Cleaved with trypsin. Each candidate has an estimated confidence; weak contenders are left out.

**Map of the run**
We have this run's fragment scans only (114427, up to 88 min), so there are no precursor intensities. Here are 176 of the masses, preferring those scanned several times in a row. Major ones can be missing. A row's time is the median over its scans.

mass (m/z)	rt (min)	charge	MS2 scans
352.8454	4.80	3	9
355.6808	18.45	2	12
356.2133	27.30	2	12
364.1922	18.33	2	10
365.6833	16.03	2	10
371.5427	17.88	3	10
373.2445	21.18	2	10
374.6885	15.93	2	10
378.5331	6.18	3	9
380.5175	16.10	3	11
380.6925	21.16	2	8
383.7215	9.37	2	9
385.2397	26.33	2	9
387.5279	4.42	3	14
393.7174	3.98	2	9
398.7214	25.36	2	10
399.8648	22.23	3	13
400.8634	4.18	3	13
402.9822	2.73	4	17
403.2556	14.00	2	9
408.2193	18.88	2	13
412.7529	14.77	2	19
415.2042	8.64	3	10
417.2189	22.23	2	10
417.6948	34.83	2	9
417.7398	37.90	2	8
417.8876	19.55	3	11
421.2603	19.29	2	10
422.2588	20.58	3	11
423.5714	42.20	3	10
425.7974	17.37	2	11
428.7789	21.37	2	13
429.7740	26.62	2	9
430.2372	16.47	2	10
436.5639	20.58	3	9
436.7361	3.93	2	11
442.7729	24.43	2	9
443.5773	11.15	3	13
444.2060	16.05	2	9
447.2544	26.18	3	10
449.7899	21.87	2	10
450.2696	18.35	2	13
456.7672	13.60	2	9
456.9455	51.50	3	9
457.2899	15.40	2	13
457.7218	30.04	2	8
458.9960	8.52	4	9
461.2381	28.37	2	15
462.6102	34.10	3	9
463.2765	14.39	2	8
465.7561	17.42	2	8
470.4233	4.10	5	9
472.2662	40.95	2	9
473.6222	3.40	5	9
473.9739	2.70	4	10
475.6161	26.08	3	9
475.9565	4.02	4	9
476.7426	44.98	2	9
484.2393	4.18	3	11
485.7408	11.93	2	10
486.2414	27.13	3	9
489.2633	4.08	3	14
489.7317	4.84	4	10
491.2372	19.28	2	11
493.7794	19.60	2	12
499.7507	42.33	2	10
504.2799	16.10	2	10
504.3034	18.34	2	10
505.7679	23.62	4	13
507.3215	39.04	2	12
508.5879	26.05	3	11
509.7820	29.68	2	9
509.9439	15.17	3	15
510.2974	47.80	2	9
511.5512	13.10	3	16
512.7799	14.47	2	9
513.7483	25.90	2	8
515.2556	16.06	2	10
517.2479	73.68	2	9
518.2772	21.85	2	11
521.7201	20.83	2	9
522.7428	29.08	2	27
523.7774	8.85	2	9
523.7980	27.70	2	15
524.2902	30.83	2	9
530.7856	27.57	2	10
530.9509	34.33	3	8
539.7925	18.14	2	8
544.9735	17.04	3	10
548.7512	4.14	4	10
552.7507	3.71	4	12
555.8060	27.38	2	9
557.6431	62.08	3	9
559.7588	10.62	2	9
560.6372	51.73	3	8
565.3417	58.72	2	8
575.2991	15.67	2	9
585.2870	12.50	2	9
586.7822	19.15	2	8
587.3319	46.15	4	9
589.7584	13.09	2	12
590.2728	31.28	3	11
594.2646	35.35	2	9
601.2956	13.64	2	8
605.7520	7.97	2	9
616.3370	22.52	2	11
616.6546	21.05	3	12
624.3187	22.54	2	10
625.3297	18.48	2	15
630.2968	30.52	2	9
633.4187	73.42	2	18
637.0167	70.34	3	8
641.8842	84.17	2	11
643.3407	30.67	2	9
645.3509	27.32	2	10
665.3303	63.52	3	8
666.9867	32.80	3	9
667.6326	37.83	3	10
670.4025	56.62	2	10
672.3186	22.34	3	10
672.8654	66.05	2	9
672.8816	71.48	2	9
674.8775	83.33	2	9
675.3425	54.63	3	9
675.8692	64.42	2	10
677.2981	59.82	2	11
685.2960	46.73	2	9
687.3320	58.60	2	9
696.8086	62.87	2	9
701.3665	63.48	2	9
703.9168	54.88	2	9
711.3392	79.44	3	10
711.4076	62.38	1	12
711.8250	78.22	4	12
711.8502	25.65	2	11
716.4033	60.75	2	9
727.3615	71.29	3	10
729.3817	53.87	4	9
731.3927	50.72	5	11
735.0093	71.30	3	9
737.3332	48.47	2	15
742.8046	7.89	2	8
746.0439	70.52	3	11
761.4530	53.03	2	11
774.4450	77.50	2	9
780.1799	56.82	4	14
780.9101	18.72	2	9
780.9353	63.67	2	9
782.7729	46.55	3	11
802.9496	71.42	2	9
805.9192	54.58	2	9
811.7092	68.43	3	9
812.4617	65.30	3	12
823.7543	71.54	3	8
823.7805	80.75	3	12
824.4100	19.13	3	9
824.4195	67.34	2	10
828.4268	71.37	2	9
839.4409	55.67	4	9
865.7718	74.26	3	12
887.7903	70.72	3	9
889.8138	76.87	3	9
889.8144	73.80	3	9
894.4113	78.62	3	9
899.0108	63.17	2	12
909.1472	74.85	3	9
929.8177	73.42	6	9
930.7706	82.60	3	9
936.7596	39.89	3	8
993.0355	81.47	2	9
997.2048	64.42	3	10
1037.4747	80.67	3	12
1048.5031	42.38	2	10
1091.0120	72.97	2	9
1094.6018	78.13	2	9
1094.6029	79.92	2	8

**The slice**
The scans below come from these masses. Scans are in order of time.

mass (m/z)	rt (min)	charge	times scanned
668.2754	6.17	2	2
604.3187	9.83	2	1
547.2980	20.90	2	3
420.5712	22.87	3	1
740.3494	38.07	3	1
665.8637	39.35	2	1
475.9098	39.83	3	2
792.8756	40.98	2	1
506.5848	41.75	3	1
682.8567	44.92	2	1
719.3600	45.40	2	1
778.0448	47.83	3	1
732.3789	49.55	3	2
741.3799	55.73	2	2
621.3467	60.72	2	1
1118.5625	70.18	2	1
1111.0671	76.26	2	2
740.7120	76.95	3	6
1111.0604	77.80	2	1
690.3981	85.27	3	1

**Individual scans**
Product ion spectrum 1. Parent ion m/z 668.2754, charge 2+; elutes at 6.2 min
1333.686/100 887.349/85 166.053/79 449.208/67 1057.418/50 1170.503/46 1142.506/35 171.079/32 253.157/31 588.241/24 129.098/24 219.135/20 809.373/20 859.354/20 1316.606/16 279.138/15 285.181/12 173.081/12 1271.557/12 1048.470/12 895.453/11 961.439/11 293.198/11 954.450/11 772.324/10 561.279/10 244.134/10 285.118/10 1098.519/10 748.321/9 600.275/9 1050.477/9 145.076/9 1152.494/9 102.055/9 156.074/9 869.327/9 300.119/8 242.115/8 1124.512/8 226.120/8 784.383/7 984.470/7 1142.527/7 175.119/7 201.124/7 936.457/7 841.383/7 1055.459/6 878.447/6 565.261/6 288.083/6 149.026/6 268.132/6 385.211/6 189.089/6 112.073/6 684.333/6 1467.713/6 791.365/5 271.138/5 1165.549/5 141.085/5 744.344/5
Top hit: no reliable match

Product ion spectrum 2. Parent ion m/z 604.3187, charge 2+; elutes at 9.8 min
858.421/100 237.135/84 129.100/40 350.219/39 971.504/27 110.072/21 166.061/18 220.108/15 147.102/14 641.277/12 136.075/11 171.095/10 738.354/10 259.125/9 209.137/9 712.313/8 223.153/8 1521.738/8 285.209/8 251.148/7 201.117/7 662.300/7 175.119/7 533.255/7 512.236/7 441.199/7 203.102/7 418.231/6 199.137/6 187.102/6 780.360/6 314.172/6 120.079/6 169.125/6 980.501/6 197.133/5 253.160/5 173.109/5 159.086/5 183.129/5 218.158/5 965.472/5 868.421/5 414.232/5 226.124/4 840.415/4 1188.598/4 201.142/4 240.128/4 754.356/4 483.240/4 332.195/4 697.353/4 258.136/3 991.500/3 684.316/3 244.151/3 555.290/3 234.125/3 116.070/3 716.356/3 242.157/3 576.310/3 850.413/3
Top hit: VHIPVEDAEAK
Posterior probability: 99%
Other possibilities: none close
Peak labels: 110.072 [Imm-H], 209.137 [a2], 237.135 [b2], 350.219 [b3], 418.231 [y4], 441.199 [int. PVED], 512.236 [int. PVEDA], 533.255 [y5], 641.277 [int. PVEDAE], 662.300 [y6], 840.415 [y8-H2O], 858.421 [y8], 971.504 [y9]

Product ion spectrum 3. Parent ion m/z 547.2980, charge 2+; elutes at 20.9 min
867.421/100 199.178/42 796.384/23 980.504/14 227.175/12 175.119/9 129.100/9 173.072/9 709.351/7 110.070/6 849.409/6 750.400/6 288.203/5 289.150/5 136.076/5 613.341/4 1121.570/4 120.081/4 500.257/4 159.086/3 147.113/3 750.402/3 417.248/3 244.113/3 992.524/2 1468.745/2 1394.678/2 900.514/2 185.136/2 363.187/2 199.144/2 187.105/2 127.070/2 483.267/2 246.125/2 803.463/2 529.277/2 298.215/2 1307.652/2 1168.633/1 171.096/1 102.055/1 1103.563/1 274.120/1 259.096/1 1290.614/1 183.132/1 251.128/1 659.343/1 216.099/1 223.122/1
Top hit: IIASYEELR
Posterior probability: 99%
Other possibilities: none close
Peak labels: 102.055 [Imm-E], 136.076 [Imm-Y], 175.119 [y1], 199.178 [a2], 227.175 [b2], 288.203 [y2], 298.215 [b3], 417.248 [y3], 659.343 [b6-H2O], 709.351 [y5], 796.384 [y6], 849.409 [y7-H2O], 867.421 [y7], 980.504 [y8]
Probable co-eluting peptide: DGASWEEIHLSTHR, charge 3, m/z 546.59; its peaks: 500.257 [y4], 613.341 [y5], 750.400 [y6], 992.524 [y8], 1121.570 [y9], 1307.652 [y10], 1394.678 [y11]

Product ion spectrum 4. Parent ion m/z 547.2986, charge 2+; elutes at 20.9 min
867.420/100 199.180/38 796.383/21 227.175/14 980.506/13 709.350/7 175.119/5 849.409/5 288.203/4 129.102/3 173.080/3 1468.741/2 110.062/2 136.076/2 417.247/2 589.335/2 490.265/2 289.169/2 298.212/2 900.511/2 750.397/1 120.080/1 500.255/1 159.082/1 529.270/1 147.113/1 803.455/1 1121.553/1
The same precursor as scan 3 and at about the same time. The peaks in common include scan 3's b3, y1, y2, y3, y5, y6, y7 and y8.
Top hit: IIASYEELR
Posterior probability: 99%
Other possibilities: none close
Peak labels: 136.076 [Imm-Y], 175.119 [y1], 199.180 [a2], 227.175 [b2], 288.203 [y2], 298.212 [b3], 417.247 [y3], 709.350 [y5], 796.383 [y6], 849.409 [y7-H2O], 867.420 [y7], 980.506 [y8]

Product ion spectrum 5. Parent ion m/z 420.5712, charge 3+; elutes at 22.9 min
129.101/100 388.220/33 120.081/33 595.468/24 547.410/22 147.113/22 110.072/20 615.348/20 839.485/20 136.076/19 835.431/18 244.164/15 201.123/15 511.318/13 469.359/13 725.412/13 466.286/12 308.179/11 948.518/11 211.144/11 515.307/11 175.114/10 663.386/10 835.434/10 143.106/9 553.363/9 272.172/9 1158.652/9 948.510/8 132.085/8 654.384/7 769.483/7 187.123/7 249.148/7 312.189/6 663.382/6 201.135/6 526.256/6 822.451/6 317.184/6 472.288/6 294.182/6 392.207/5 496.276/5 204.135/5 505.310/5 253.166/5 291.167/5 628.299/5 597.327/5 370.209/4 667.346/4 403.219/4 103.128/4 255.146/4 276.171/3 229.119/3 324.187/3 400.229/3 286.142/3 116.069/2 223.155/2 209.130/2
Top hit: TPLLGDFKPSGK
Posterior probability: 50%
Other possibilities: TPLIGDFKPSGK [50%]
Peak labels (first sequence): 120.081 [Imm-F], 129.101 [y1-H2O], 147.113 [y1], 204.135 [y2], 286.142 [int. LGD], 291.167 [y3], 294.182 [b3-H2O], 312.189 [b3], 370.209 [y4-H2O], 388.220 [y4], 496.276 [int. PLLGD], 597.327 [b6], 663.382 [y6], 835.431 [y8], 948.518 [y9], 1158.652 [y11]

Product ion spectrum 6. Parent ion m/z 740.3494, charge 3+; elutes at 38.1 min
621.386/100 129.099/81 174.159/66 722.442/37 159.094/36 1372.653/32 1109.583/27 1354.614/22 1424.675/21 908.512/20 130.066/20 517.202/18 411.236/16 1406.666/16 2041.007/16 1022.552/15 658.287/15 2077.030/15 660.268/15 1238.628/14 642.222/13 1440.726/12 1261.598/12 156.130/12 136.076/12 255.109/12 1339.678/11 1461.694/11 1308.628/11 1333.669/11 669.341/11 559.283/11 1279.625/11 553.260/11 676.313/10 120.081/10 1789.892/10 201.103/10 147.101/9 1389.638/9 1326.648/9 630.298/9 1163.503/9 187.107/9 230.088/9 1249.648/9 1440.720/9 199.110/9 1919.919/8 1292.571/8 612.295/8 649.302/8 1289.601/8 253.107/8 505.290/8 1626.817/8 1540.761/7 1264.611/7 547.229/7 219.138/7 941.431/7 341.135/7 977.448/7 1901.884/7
Top hit: GN(deam)GAEYSVTTESNWTPIHVR
Posterior probability: 90%
Other possibilities: none close
Peak labels: 136.076 [Imm-Y], 159.094 [Imm-W], 517.202 [int. ESNW], 621.386 [y5], 722.442 [y6], 908.512 [y7], 1022.552 [y8], 1109.583 [y9], 1238.628 [y10], 1339.678 [y11], 1440.720 [y12], 1626.817 [y14], 1789.892 [y15], 1901.884 [y16-NH3]

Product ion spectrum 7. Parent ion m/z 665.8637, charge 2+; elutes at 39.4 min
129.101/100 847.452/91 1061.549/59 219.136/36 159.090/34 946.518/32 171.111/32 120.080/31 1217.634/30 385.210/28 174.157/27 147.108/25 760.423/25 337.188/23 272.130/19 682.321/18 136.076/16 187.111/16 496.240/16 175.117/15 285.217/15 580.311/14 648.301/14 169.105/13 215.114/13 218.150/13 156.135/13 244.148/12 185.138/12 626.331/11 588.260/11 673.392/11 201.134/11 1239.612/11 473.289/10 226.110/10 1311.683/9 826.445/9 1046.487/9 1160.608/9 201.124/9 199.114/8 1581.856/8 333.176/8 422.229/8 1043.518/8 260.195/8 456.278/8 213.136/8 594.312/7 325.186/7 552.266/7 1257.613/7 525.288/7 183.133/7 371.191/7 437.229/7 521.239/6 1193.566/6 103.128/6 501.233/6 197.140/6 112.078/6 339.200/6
Top hit: IGVDVSSAENVLK
Posterior probability: 99%
Other possibilities: none close
Peak labels: 129.101 [y1-H2O], 171.111 [b2], 260.195 [y2], 371.191 [int. GVDV], 385.210 [b4], 456.278 [y4-NH3], 673.392 [y6], 760.423 [y7], 847.452 [y8], 946.518 [y9], 1043.518 [y10-H2O], 1061.549 [y10], 1160.608 [y11], 1217.634 [y12]

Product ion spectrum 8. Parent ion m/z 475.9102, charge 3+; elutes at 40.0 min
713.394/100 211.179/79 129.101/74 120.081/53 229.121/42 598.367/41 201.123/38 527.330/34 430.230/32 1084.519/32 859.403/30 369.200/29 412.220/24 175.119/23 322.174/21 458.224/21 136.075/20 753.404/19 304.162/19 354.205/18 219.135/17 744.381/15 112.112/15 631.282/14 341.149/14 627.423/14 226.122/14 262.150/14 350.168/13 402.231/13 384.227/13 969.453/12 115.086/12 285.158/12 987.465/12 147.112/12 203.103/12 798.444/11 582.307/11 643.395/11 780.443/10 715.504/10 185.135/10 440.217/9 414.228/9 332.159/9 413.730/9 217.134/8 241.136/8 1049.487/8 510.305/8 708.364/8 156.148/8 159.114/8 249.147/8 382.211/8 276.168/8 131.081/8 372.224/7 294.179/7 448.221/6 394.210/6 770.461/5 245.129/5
Top hit: VELPQDLFDHGR
Posterior probability: 99%
Other possibilities: none close
Peak labels: 120.081 [Imm-F], 175.119 [y1], 201.123 [a2], 229.121 [b2], 341.149 [int. PQD], 369.200 [y3], 744.381 [y6], 859.403 [y7], 969.453 [y8-H2O], 987.465 [y8], 1084.519 [y9]

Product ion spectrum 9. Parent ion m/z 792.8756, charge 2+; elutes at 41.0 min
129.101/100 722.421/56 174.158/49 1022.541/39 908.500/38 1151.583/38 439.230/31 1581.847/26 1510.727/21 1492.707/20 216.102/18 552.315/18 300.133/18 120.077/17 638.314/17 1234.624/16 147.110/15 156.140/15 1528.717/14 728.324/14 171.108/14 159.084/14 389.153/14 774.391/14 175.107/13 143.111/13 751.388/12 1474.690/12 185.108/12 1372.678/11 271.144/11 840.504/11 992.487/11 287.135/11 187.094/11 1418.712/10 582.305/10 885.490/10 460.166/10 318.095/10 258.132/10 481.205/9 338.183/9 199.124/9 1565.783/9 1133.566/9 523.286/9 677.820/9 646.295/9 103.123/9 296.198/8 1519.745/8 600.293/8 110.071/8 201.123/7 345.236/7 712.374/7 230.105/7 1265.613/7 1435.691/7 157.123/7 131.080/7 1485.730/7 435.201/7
Top hit: SAGAM(ox)ENWGLITYR
Posterior probability: 99%
Other possibilities: none close
Peak labels: 131.080 [a2], 287.135 [b4], 338.183 [y2], 439.230 [y3], 552.315 [y4], 722.421 [y6], 908.500 [y7], 1022.541 [y8], 1133.566 [y9-H2O], 1151.583 [y9], 1234.624 [y10-CH4SO]

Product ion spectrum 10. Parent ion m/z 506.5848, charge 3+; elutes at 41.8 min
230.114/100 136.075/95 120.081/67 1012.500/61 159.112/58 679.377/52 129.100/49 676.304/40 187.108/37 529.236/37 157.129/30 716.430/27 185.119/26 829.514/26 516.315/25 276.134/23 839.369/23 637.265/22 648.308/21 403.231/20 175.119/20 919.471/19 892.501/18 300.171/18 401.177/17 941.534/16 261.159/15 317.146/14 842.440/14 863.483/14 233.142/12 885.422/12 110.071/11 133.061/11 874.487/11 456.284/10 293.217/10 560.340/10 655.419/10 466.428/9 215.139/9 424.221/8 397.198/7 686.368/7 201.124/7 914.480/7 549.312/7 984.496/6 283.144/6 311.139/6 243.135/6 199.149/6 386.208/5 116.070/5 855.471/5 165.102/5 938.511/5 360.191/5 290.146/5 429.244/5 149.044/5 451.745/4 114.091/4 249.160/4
Top hit: REDQFYYLLDR
Posterior probability: 99%
Other possibilities: none close
Peak labels: 120.081 [Imm-F], 136.075 [Imm-Y], 175.119 [y1], 290.146 [y2], 401.177 [b3], 403.231 [y3], 516.315 [y4], 529.236 [b4], 648.308 [a5], 676.304 [b5], 679.377 [y5], 839.369 [b6], 842.440 [y6]

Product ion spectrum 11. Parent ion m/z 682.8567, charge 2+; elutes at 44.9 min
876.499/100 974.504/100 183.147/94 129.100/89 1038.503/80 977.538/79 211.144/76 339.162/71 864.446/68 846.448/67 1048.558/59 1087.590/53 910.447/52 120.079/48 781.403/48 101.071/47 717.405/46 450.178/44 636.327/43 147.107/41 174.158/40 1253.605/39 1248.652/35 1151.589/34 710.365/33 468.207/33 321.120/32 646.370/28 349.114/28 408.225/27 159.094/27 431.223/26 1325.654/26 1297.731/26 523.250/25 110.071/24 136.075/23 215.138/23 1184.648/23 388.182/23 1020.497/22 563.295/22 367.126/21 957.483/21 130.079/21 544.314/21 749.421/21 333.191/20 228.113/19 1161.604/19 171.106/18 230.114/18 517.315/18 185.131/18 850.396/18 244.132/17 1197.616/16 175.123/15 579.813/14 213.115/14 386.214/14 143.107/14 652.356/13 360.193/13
Top hit: TSQAIDIIDGGFK
Posterior probability: 99%
Other possibilities: none close
Peak labels: 101.071 [Imm-Q], 120.079 [Imm-F], 333.191 [y3-H2O], 388.182 [b4], 408.225 [y4], 523.250 [y5], 579.813 [y11-H2O 2+], 636.327 [y6], 749.421 [y7], 846.448 [y8-H2O], 864.446 [y8], 957.483 [b9], 977.538 [y9], 1048.558 [y10]
Probable co-eluting peptide: LPIQEAFLGAM(ox)R, charge 2, m/z 681.37; its peaks: 211.144 [b2], 563.295 [y5], 710.365 [y6], 781.403 [y7], 910.447 [y8], 1038.503 [y9], 1151.589 [y10]

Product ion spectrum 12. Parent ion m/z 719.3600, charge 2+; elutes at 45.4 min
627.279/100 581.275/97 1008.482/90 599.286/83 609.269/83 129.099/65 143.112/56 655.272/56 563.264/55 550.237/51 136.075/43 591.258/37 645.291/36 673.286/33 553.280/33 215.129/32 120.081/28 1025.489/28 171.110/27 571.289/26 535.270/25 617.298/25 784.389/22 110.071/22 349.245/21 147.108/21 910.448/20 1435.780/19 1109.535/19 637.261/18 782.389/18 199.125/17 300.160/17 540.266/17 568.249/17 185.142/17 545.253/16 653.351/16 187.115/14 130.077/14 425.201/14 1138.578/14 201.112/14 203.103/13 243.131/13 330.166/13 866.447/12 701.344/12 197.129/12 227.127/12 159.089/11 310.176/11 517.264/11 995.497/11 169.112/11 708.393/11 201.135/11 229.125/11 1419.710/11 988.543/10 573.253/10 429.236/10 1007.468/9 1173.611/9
Top hit: GIEIDSDGLIDYK
Posterior probability: 90%
Other possibilities: none close
Peak labels: 136.075 [Imm-Y], 171.110 [b2], 300.160 [b3], 310.176 [y2], 425.201 [y3], 708.393 [y6], 910.448 [y8], 995.497 [b10-H2O], 1007.468 [y9-H2O], 1025.489 [y9], 1138.578 [y10]

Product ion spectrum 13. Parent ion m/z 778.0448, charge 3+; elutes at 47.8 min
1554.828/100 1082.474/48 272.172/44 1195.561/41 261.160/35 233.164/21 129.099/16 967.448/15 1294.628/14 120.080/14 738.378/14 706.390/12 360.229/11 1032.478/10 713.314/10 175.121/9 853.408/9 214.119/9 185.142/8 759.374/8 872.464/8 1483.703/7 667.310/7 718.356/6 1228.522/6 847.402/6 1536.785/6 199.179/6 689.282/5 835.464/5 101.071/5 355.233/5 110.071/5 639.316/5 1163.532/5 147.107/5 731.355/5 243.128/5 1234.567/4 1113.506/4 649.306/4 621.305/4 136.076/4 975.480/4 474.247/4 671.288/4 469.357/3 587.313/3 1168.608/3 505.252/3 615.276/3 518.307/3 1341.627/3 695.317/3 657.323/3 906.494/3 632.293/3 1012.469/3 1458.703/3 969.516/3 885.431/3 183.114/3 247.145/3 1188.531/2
Top hit: ILQFQQNPQAMGQEMLSDPR isolated at M+1
Posterior probability: 99%
Other possibilities: none close
Peak labels: 101.071 [Imm-Q], 120.080 [Imm-F], 175.121 [y1], 199.179 [a2], 272.172 [y2], 355.233 [b3], 587.313 [y5], 718.356 [y6], 847.402 [y7], 872.464 [b7], 969.516 [b8], 1032.478 [y9], 1163.532 [y10], 1168.608 [b10], 1234.567 [y11]

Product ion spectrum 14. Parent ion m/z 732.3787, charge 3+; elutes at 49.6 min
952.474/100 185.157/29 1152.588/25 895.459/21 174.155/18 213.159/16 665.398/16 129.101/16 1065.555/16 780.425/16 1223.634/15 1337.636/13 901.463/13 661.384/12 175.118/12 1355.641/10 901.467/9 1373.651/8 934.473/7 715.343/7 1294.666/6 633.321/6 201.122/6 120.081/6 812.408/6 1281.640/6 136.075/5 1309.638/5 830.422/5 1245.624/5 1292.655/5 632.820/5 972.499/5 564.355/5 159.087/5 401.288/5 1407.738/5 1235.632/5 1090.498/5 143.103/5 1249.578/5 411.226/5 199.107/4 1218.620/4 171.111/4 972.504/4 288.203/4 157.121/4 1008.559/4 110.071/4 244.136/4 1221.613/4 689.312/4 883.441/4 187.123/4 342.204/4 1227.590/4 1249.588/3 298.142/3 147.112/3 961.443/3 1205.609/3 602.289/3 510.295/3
Top hit: LVESVTSNAAASLGDDTYLIR
Posterior probability: 99%
Other possibilities: none close
Peak labels: 136.075 [Imm-Y], 171.111 [int. LG], 175.118 [y1], 201.122 [int. VT], 213.159 [b2], 288.203 [y2], 342.204 [b3], 401.288 [y3], 411.226 [b4-H2O], 510.295 [b5-H2O], 564.355 [y4], 665.398 [y5], 780.425 [y6], 812.408 [b8-H2O], 830.422 [b8], 895.459 [y7], 901.463 [b9], 934.473 [y8-H2O], 952.474 [y8], 972.499 [b10], 1065.555 [y9], 1152.588 [y10], 1205.609 [y11-H2O], 1223.634 [y11], 1294.666 [y12]

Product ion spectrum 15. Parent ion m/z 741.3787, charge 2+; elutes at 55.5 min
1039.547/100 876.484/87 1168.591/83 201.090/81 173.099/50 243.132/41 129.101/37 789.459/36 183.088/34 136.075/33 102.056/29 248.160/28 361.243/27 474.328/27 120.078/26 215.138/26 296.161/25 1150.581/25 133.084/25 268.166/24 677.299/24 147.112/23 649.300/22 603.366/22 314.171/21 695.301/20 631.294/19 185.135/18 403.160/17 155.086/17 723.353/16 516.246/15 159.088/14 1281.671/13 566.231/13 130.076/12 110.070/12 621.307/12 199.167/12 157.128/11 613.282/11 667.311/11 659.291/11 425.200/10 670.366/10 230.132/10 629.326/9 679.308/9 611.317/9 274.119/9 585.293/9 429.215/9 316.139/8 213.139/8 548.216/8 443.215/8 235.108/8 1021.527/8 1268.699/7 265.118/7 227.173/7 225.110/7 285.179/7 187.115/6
Top hit: EAIEYSWELLTK
Posterior probability: 99%
Other possibilities: none close
Peak labels: 102.056 [a1], 129.101 [y1-H2O], 136.075 [Imm-Y], 147.112 [y1], 201.090 [b2], 215.138 [int. LT], 243.132 [int. IE], 248.160 [y2], 274.119 [int. SW], 296.161 [b3-H2O], 314.171 [b3], 361.243 [y3], 403.160 [int. SWE], 425.200 [b4-H2O], 429.215 [int. WEL], 443.215 [b4], 474.328 [y4], 516.246 [int. SWEL], 603.366 [y5], 789.459 [y6], 876.484 [y7], 1021.527 [y8-H2O], 1039.547 [y8], 1150.581 [y9-H2O], 1168.591 [y9], 1281.671 [y10]

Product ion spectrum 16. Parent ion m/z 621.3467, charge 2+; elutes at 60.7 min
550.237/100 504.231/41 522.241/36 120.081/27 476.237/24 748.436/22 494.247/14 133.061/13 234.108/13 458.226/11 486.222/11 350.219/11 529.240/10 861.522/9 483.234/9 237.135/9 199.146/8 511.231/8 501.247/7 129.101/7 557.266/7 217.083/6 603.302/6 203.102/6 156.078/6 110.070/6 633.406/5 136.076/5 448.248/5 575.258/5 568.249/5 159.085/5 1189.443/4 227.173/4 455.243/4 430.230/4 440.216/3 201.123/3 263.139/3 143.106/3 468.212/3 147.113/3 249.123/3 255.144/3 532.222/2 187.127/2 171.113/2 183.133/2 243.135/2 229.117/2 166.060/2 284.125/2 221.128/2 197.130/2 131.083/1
Top hit: VHLVAIDIFTN
Posterior probability: 99%
Other possibilities: none close
Peak labels: 110.070 [Imm-H], 120.081 [Imm-F], 133.061 [y1], 217.083 [y2-NH3], 234.108 [y2], 237.135 [b2], 350.219 [b3], 633.406 [b6], 748.436 [b7], 861.522 [b8]

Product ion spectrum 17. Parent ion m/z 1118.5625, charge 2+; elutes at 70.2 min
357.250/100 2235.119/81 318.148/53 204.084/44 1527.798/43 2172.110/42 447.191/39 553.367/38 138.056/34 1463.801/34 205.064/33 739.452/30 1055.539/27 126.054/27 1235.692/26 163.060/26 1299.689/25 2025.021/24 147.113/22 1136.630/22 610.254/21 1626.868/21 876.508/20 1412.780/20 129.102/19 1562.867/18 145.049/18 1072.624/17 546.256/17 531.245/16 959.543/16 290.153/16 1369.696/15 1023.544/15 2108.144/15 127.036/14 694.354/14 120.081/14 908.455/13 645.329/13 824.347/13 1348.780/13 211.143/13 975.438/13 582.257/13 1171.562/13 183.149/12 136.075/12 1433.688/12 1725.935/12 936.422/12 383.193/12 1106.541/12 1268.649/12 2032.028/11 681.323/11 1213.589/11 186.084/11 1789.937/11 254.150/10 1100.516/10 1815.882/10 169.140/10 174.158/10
Top hit: M(ox)GLEYVDLYLM(ox)HWPVPLK
Posterior probability: 99%
Other possibilities: none close
Peak labels: 129.102 [y1-H2O], 136.075 [Imm-Y], 147.113 [y1], 183.149 [int. PL-CO], 205.064 [b2], 211.143 [int. PL], 254.150 [b3-CH4SO], 290.153 [a3], 318.148 [b3], 357.250 [y3], 383.193 [b4-CH4SO], 447.191 [b4], 546.256 [b5-CH4SO], 553.367 [y5], 582.257 [a5], 610.254 [b5], 739.452 [y6], 824.347 [b7], 876.508 [y7], 959.543 [y8-CH4SO], 1023.544 [y8], 1072.624 [y9-CH4SO], 1136.630 [y9], 1213.589 [b10], 1235.692 [y10-CH4SO], 1299.689 [y10], 1348.780 [y11-CH4SO], 1412.780 [y11], 1463.801 [y12-CH4SO], 1527.798 [y12], 1562.867 [y13-CH4SO], 1626.868 [y13], 1725.935 [y14-CH4SO], 1789.937 [y14], 1815.882 [b15-CH4SO]

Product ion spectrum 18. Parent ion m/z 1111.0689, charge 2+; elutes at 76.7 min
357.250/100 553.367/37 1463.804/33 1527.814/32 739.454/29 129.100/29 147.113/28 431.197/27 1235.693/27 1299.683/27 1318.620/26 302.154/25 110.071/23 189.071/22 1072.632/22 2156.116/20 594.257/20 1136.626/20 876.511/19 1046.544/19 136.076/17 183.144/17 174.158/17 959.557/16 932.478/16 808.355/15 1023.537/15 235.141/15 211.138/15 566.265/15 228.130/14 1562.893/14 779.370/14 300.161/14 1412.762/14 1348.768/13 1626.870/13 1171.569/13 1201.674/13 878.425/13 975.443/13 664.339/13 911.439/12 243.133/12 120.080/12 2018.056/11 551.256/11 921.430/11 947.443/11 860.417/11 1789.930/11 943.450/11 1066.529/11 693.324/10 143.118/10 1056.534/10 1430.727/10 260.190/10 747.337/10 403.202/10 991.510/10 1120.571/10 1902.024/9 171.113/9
Top hit: MGLEYVDLYLM(ox)HWPVPLK isolated at M+1
Posterior probability: 99%
Other possibilities: none close
Peak labels: 110.071 [Imm-H], 136.076 [Imm-Y], 143.118 [int. GL-CO], 147.113 [y1], 171.113 [int. GL], 189.071 [b2], 243.133 [int. LE], 302.154 [b3], 357.250 [y3], 403.202 [a4], 431.197 [b4], 553.367 [y5], 566.265 [a5], 594.257 [b5], 693.324 [b6], 739.454 [y6], 808.355 [b7], 876.511 [y7], 921.430 [b8], 1023.537 [y8], 1072.632 [y9-CH4SO], 1136.626 [y9], 1235.693 [y10-CH4SO], 1299.683 [y10], 1348.768 [y11-CH4SO], 1412.762 [y11], 1463.804 [y12-CH4SO], 1527.814 [y12], 1626.870 [y13], 1789.930 [y14]

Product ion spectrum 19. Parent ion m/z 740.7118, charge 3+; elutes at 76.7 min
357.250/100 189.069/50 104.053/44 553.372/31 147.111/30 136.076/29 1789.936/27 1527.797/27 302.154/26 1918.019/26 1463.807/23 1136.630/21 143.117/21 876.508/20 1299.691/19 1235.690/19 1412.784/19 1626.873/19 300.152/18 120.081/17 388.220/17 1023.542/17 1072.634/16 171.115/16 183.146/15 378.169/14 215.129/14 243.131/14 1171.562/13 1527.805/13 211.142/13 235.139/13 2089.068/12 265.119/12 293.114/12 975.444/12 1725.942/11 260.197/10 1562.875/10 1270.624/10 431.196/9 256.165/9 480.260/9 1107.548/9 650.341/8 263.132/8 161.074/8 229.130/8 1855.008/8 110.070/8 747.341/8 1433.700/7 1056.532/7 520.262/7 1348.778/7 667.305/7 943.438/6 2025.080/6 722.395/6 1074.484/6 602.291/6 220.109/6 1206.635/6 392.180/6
Relative to scan 17, this peptide measures about 16.00 Da lighter. Shared peaks include that scan's y7, y8, y9, y10, y11, y12, y13 and y14. Shifted by that mass: that scan's b2 to 189.069, b3 to 302.154, b4 to 431.196.
Top hit: MGLEYVDLYLM(ox)HWPVPLK
Posterior probability: 99%
Other possibilities: none close
Peak labels: 104.053 [Imm-M], 110.070 [Imm-H], 136.076 [Imm-Y], 147.111 [y1], 161.074 [a2], 189.069 [b2], 211.142 [int. PL], 260.197 [y2], 265.119 [int. EY-CO], 293.114 [int. EY], 302.154 [b3], 357.250 [y3], 378.169 [int. YVD], 392.180 [int. EYV], 431.196 [b4], 480.260 [int. WPVP], 553.372 [y5], 876.508 [y7], 1023.542 [y8], 1072.634 [y9-CH4SO], 1136.630 [y9], 1235.690 [y10-CH4SO], 1299.691 [y10], 1348.778 [y11-CH4SO], 1412.784 [y11], 1463.807 [y12-CH4SO], 1527.805 [y12], 1562.875 [y13-CH4SO], 1626.873 [y13], 1725.942 [y14-CH4SO], 1789.936 [y14], 2025.080 [y17-CH4SO], 2089.068 [y17]

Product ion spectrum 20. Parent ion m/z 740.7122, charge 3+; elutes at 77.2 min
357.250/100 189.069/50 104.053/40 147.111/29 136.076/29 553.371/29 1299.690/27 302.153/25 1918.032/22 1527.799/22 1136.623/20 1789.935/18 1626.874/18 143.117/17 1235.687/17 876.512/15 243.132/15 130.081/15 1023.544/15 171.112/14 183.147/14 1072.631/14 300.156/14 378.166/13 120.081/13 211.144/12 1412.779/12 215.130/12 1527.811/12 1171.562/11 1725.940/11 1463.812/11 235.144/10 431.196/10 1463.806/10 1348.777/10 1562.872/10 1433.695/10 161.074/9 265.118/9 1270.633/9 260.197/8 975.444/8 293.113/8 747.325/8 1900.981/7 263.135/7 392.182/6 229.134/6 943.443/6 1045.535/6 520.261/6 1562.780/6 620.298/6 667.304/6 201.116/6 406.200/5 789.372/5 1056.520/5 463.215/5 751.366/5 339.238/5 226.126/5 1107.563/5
Same precursor as scan 19. The peaks in common include that scan's y7, y8, y9, y10, y11, y12, y13 and y14.
Top hit: MGLEYVDLYLM(ox)HWPVPLK
Posterior probability: 99%
Other possibilities: none close
Peak labels: 104.053 [Imm-M], 136.076 [Imm-Y], 143.117 [int. GL-CO], 147.111 [y1], 161.074 [a2], 171.112 [int. GL], 189.069 [b2], 211.144 [int. PL], 243.132 [int. LE], 260.197 [y2], 265.118 [int. EY-CO], 293.113 [int. EY], 300.156 [int. GLE], 302.153 [b3], 339.238 [y3-H2O], 357.250 [y3], 378.166 [int. YVD], 392.182 [int. EYV], 406.200 [int. LEY], 431.196 [b4], 553.371 [y5], 876.512 [y7], 1023.544 [y8], 1072.631 [y9-CH4SO], 1136.623 [y9], 1235.687 [y10-CH4SO], 1299.690 [y10], 1348.777 [y11-CH4SO], 1412.779 [y11], 1463.806 [y12-CH4SO], 1527.799 [y12], 1562.872 [y13-CH4SO], 1626.874 [y13], 1725.940 [y14-CH4SO], 1789.935 [y14], 1900.981 [y15-H2O]

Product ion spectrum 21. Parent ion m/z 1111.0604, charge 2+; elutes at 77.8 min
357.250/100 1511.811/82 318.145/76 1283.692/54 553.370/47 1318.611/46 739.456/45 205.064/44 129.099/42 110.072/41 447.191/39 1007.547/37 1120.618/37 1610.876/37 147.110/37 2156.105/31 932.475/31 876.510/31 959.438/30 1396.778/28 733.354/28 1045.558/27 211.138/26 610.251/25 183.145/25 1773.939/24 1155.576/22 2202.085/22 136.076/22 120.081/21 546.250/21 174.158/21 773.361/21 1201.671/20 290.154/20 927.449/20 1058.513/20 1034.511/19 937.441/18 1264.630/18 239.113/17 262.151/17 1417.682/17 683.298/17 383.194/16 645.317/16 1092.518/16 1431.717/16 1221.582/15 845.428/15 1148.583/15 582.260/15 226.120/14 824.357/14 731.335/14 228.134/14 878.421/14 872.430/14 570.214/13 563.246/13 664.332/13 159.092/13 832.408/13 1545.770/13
Top hit: M(ox)GLEYVDLYLMHWPVPLK isolated at M+1
Posterior probability: 99%
Other possibilities: none close
Peak labels: 110.072 [Imm-H], 136.076 [Imm-Y], 159.092 [Imm-W], 205.064 [b2], 290.154 [a3], 318.145 [b3], 357.250 [y3], 383.194 [b4-CH4SO], 447.191 [b4], 553.370 [y5], 582.260 [a5], 610.251 [b5], 739.456 [y6], 824.357 [b7], 876.510 [y7], 937.441 [b8], 1007.547 [y8], 1120.618 [y9], 1283.692 [y10], 1396.778 [y11], 1417.682 [b12-CH4SO], 1511.811 [y12], 1610.876 [y13], 1773.939 [y14]

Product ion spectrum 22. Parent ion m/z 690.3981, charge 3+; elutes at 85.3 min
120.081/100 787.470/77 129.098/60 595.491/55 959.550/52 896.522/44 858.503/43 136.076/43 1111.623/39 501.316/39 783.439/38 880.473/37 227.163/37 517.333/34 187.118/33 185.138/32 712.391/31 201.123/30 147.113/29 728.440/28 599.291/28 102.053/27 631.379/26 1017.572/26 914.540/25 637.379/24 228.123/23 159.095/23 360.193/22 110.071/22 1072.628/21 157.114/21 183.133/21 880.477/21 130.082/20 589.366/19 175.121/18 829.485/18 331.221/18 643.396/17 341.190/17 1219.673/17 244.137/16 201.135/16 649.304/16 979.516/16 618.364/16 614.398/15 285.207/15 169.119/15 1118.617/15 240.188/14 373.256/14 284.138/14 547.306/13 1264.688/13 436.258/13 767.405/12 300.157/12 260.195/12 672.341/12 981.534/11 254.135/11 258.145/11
Top hit: LLEENIVSVLTAGVNSVAIK
Posterior probability: 90%
Other possibilities: none close
Peak labels: 147.113 [y1], 258.145 [int. SVA], 260.195 [y2], 517.333 [y5], 631.379 [y6], 712.391 [b6], 787.470 [y8], 858.503 [y9], 880.477 [b8-H2O], 959.550 [y10], 1072.628 [y11]

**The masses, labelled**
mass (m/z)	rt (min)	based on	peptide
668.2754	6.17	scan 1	unlabelled
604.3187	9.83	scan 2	VHIPVEDAEAK
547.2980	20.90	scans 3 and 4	IIASYEELR
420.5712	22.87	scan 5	TPLLGDFKPSGK (I or L uncertain)
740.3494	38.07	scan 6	GN(deam)GAEYSVTTESNWTPIHVR
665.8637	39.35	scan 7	IGVDVSSAENVLK
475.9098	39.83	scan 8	VELPQDLFDHGR
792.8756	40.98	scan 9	SAGAM(ox)ENWGLITYR
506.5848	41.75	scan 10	REDQFYYLLDR
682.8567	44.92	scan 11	TSQAIDIIDGGFK
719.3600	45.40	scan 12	GIEIDSDGLIDYK
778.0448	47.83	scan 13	ILQFQQNPQAMGQEMLSDPR isolated at M+1
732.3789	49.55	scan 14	LVESVTSNAAASLGDDTYLIR
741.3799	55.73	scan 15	EAIEYSWELLTK
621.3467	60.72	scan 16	VHLVAIDIFTN
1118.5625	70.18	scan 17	M(ox)GLEYVDLYLM(ox)HWPVPLK
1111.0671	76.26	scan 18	MGLEYVDLYLM(ox)HWPVPLK isolated at M+1
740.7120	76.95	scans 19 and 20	MGLEYVDLYLM(ox)HWPVPLK
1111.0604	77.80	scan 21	M(ox)GLEYVDLYLMHWPVPLK isolated at M+1
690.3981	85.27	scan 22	LLEENIVSVLTAGVNSVAIK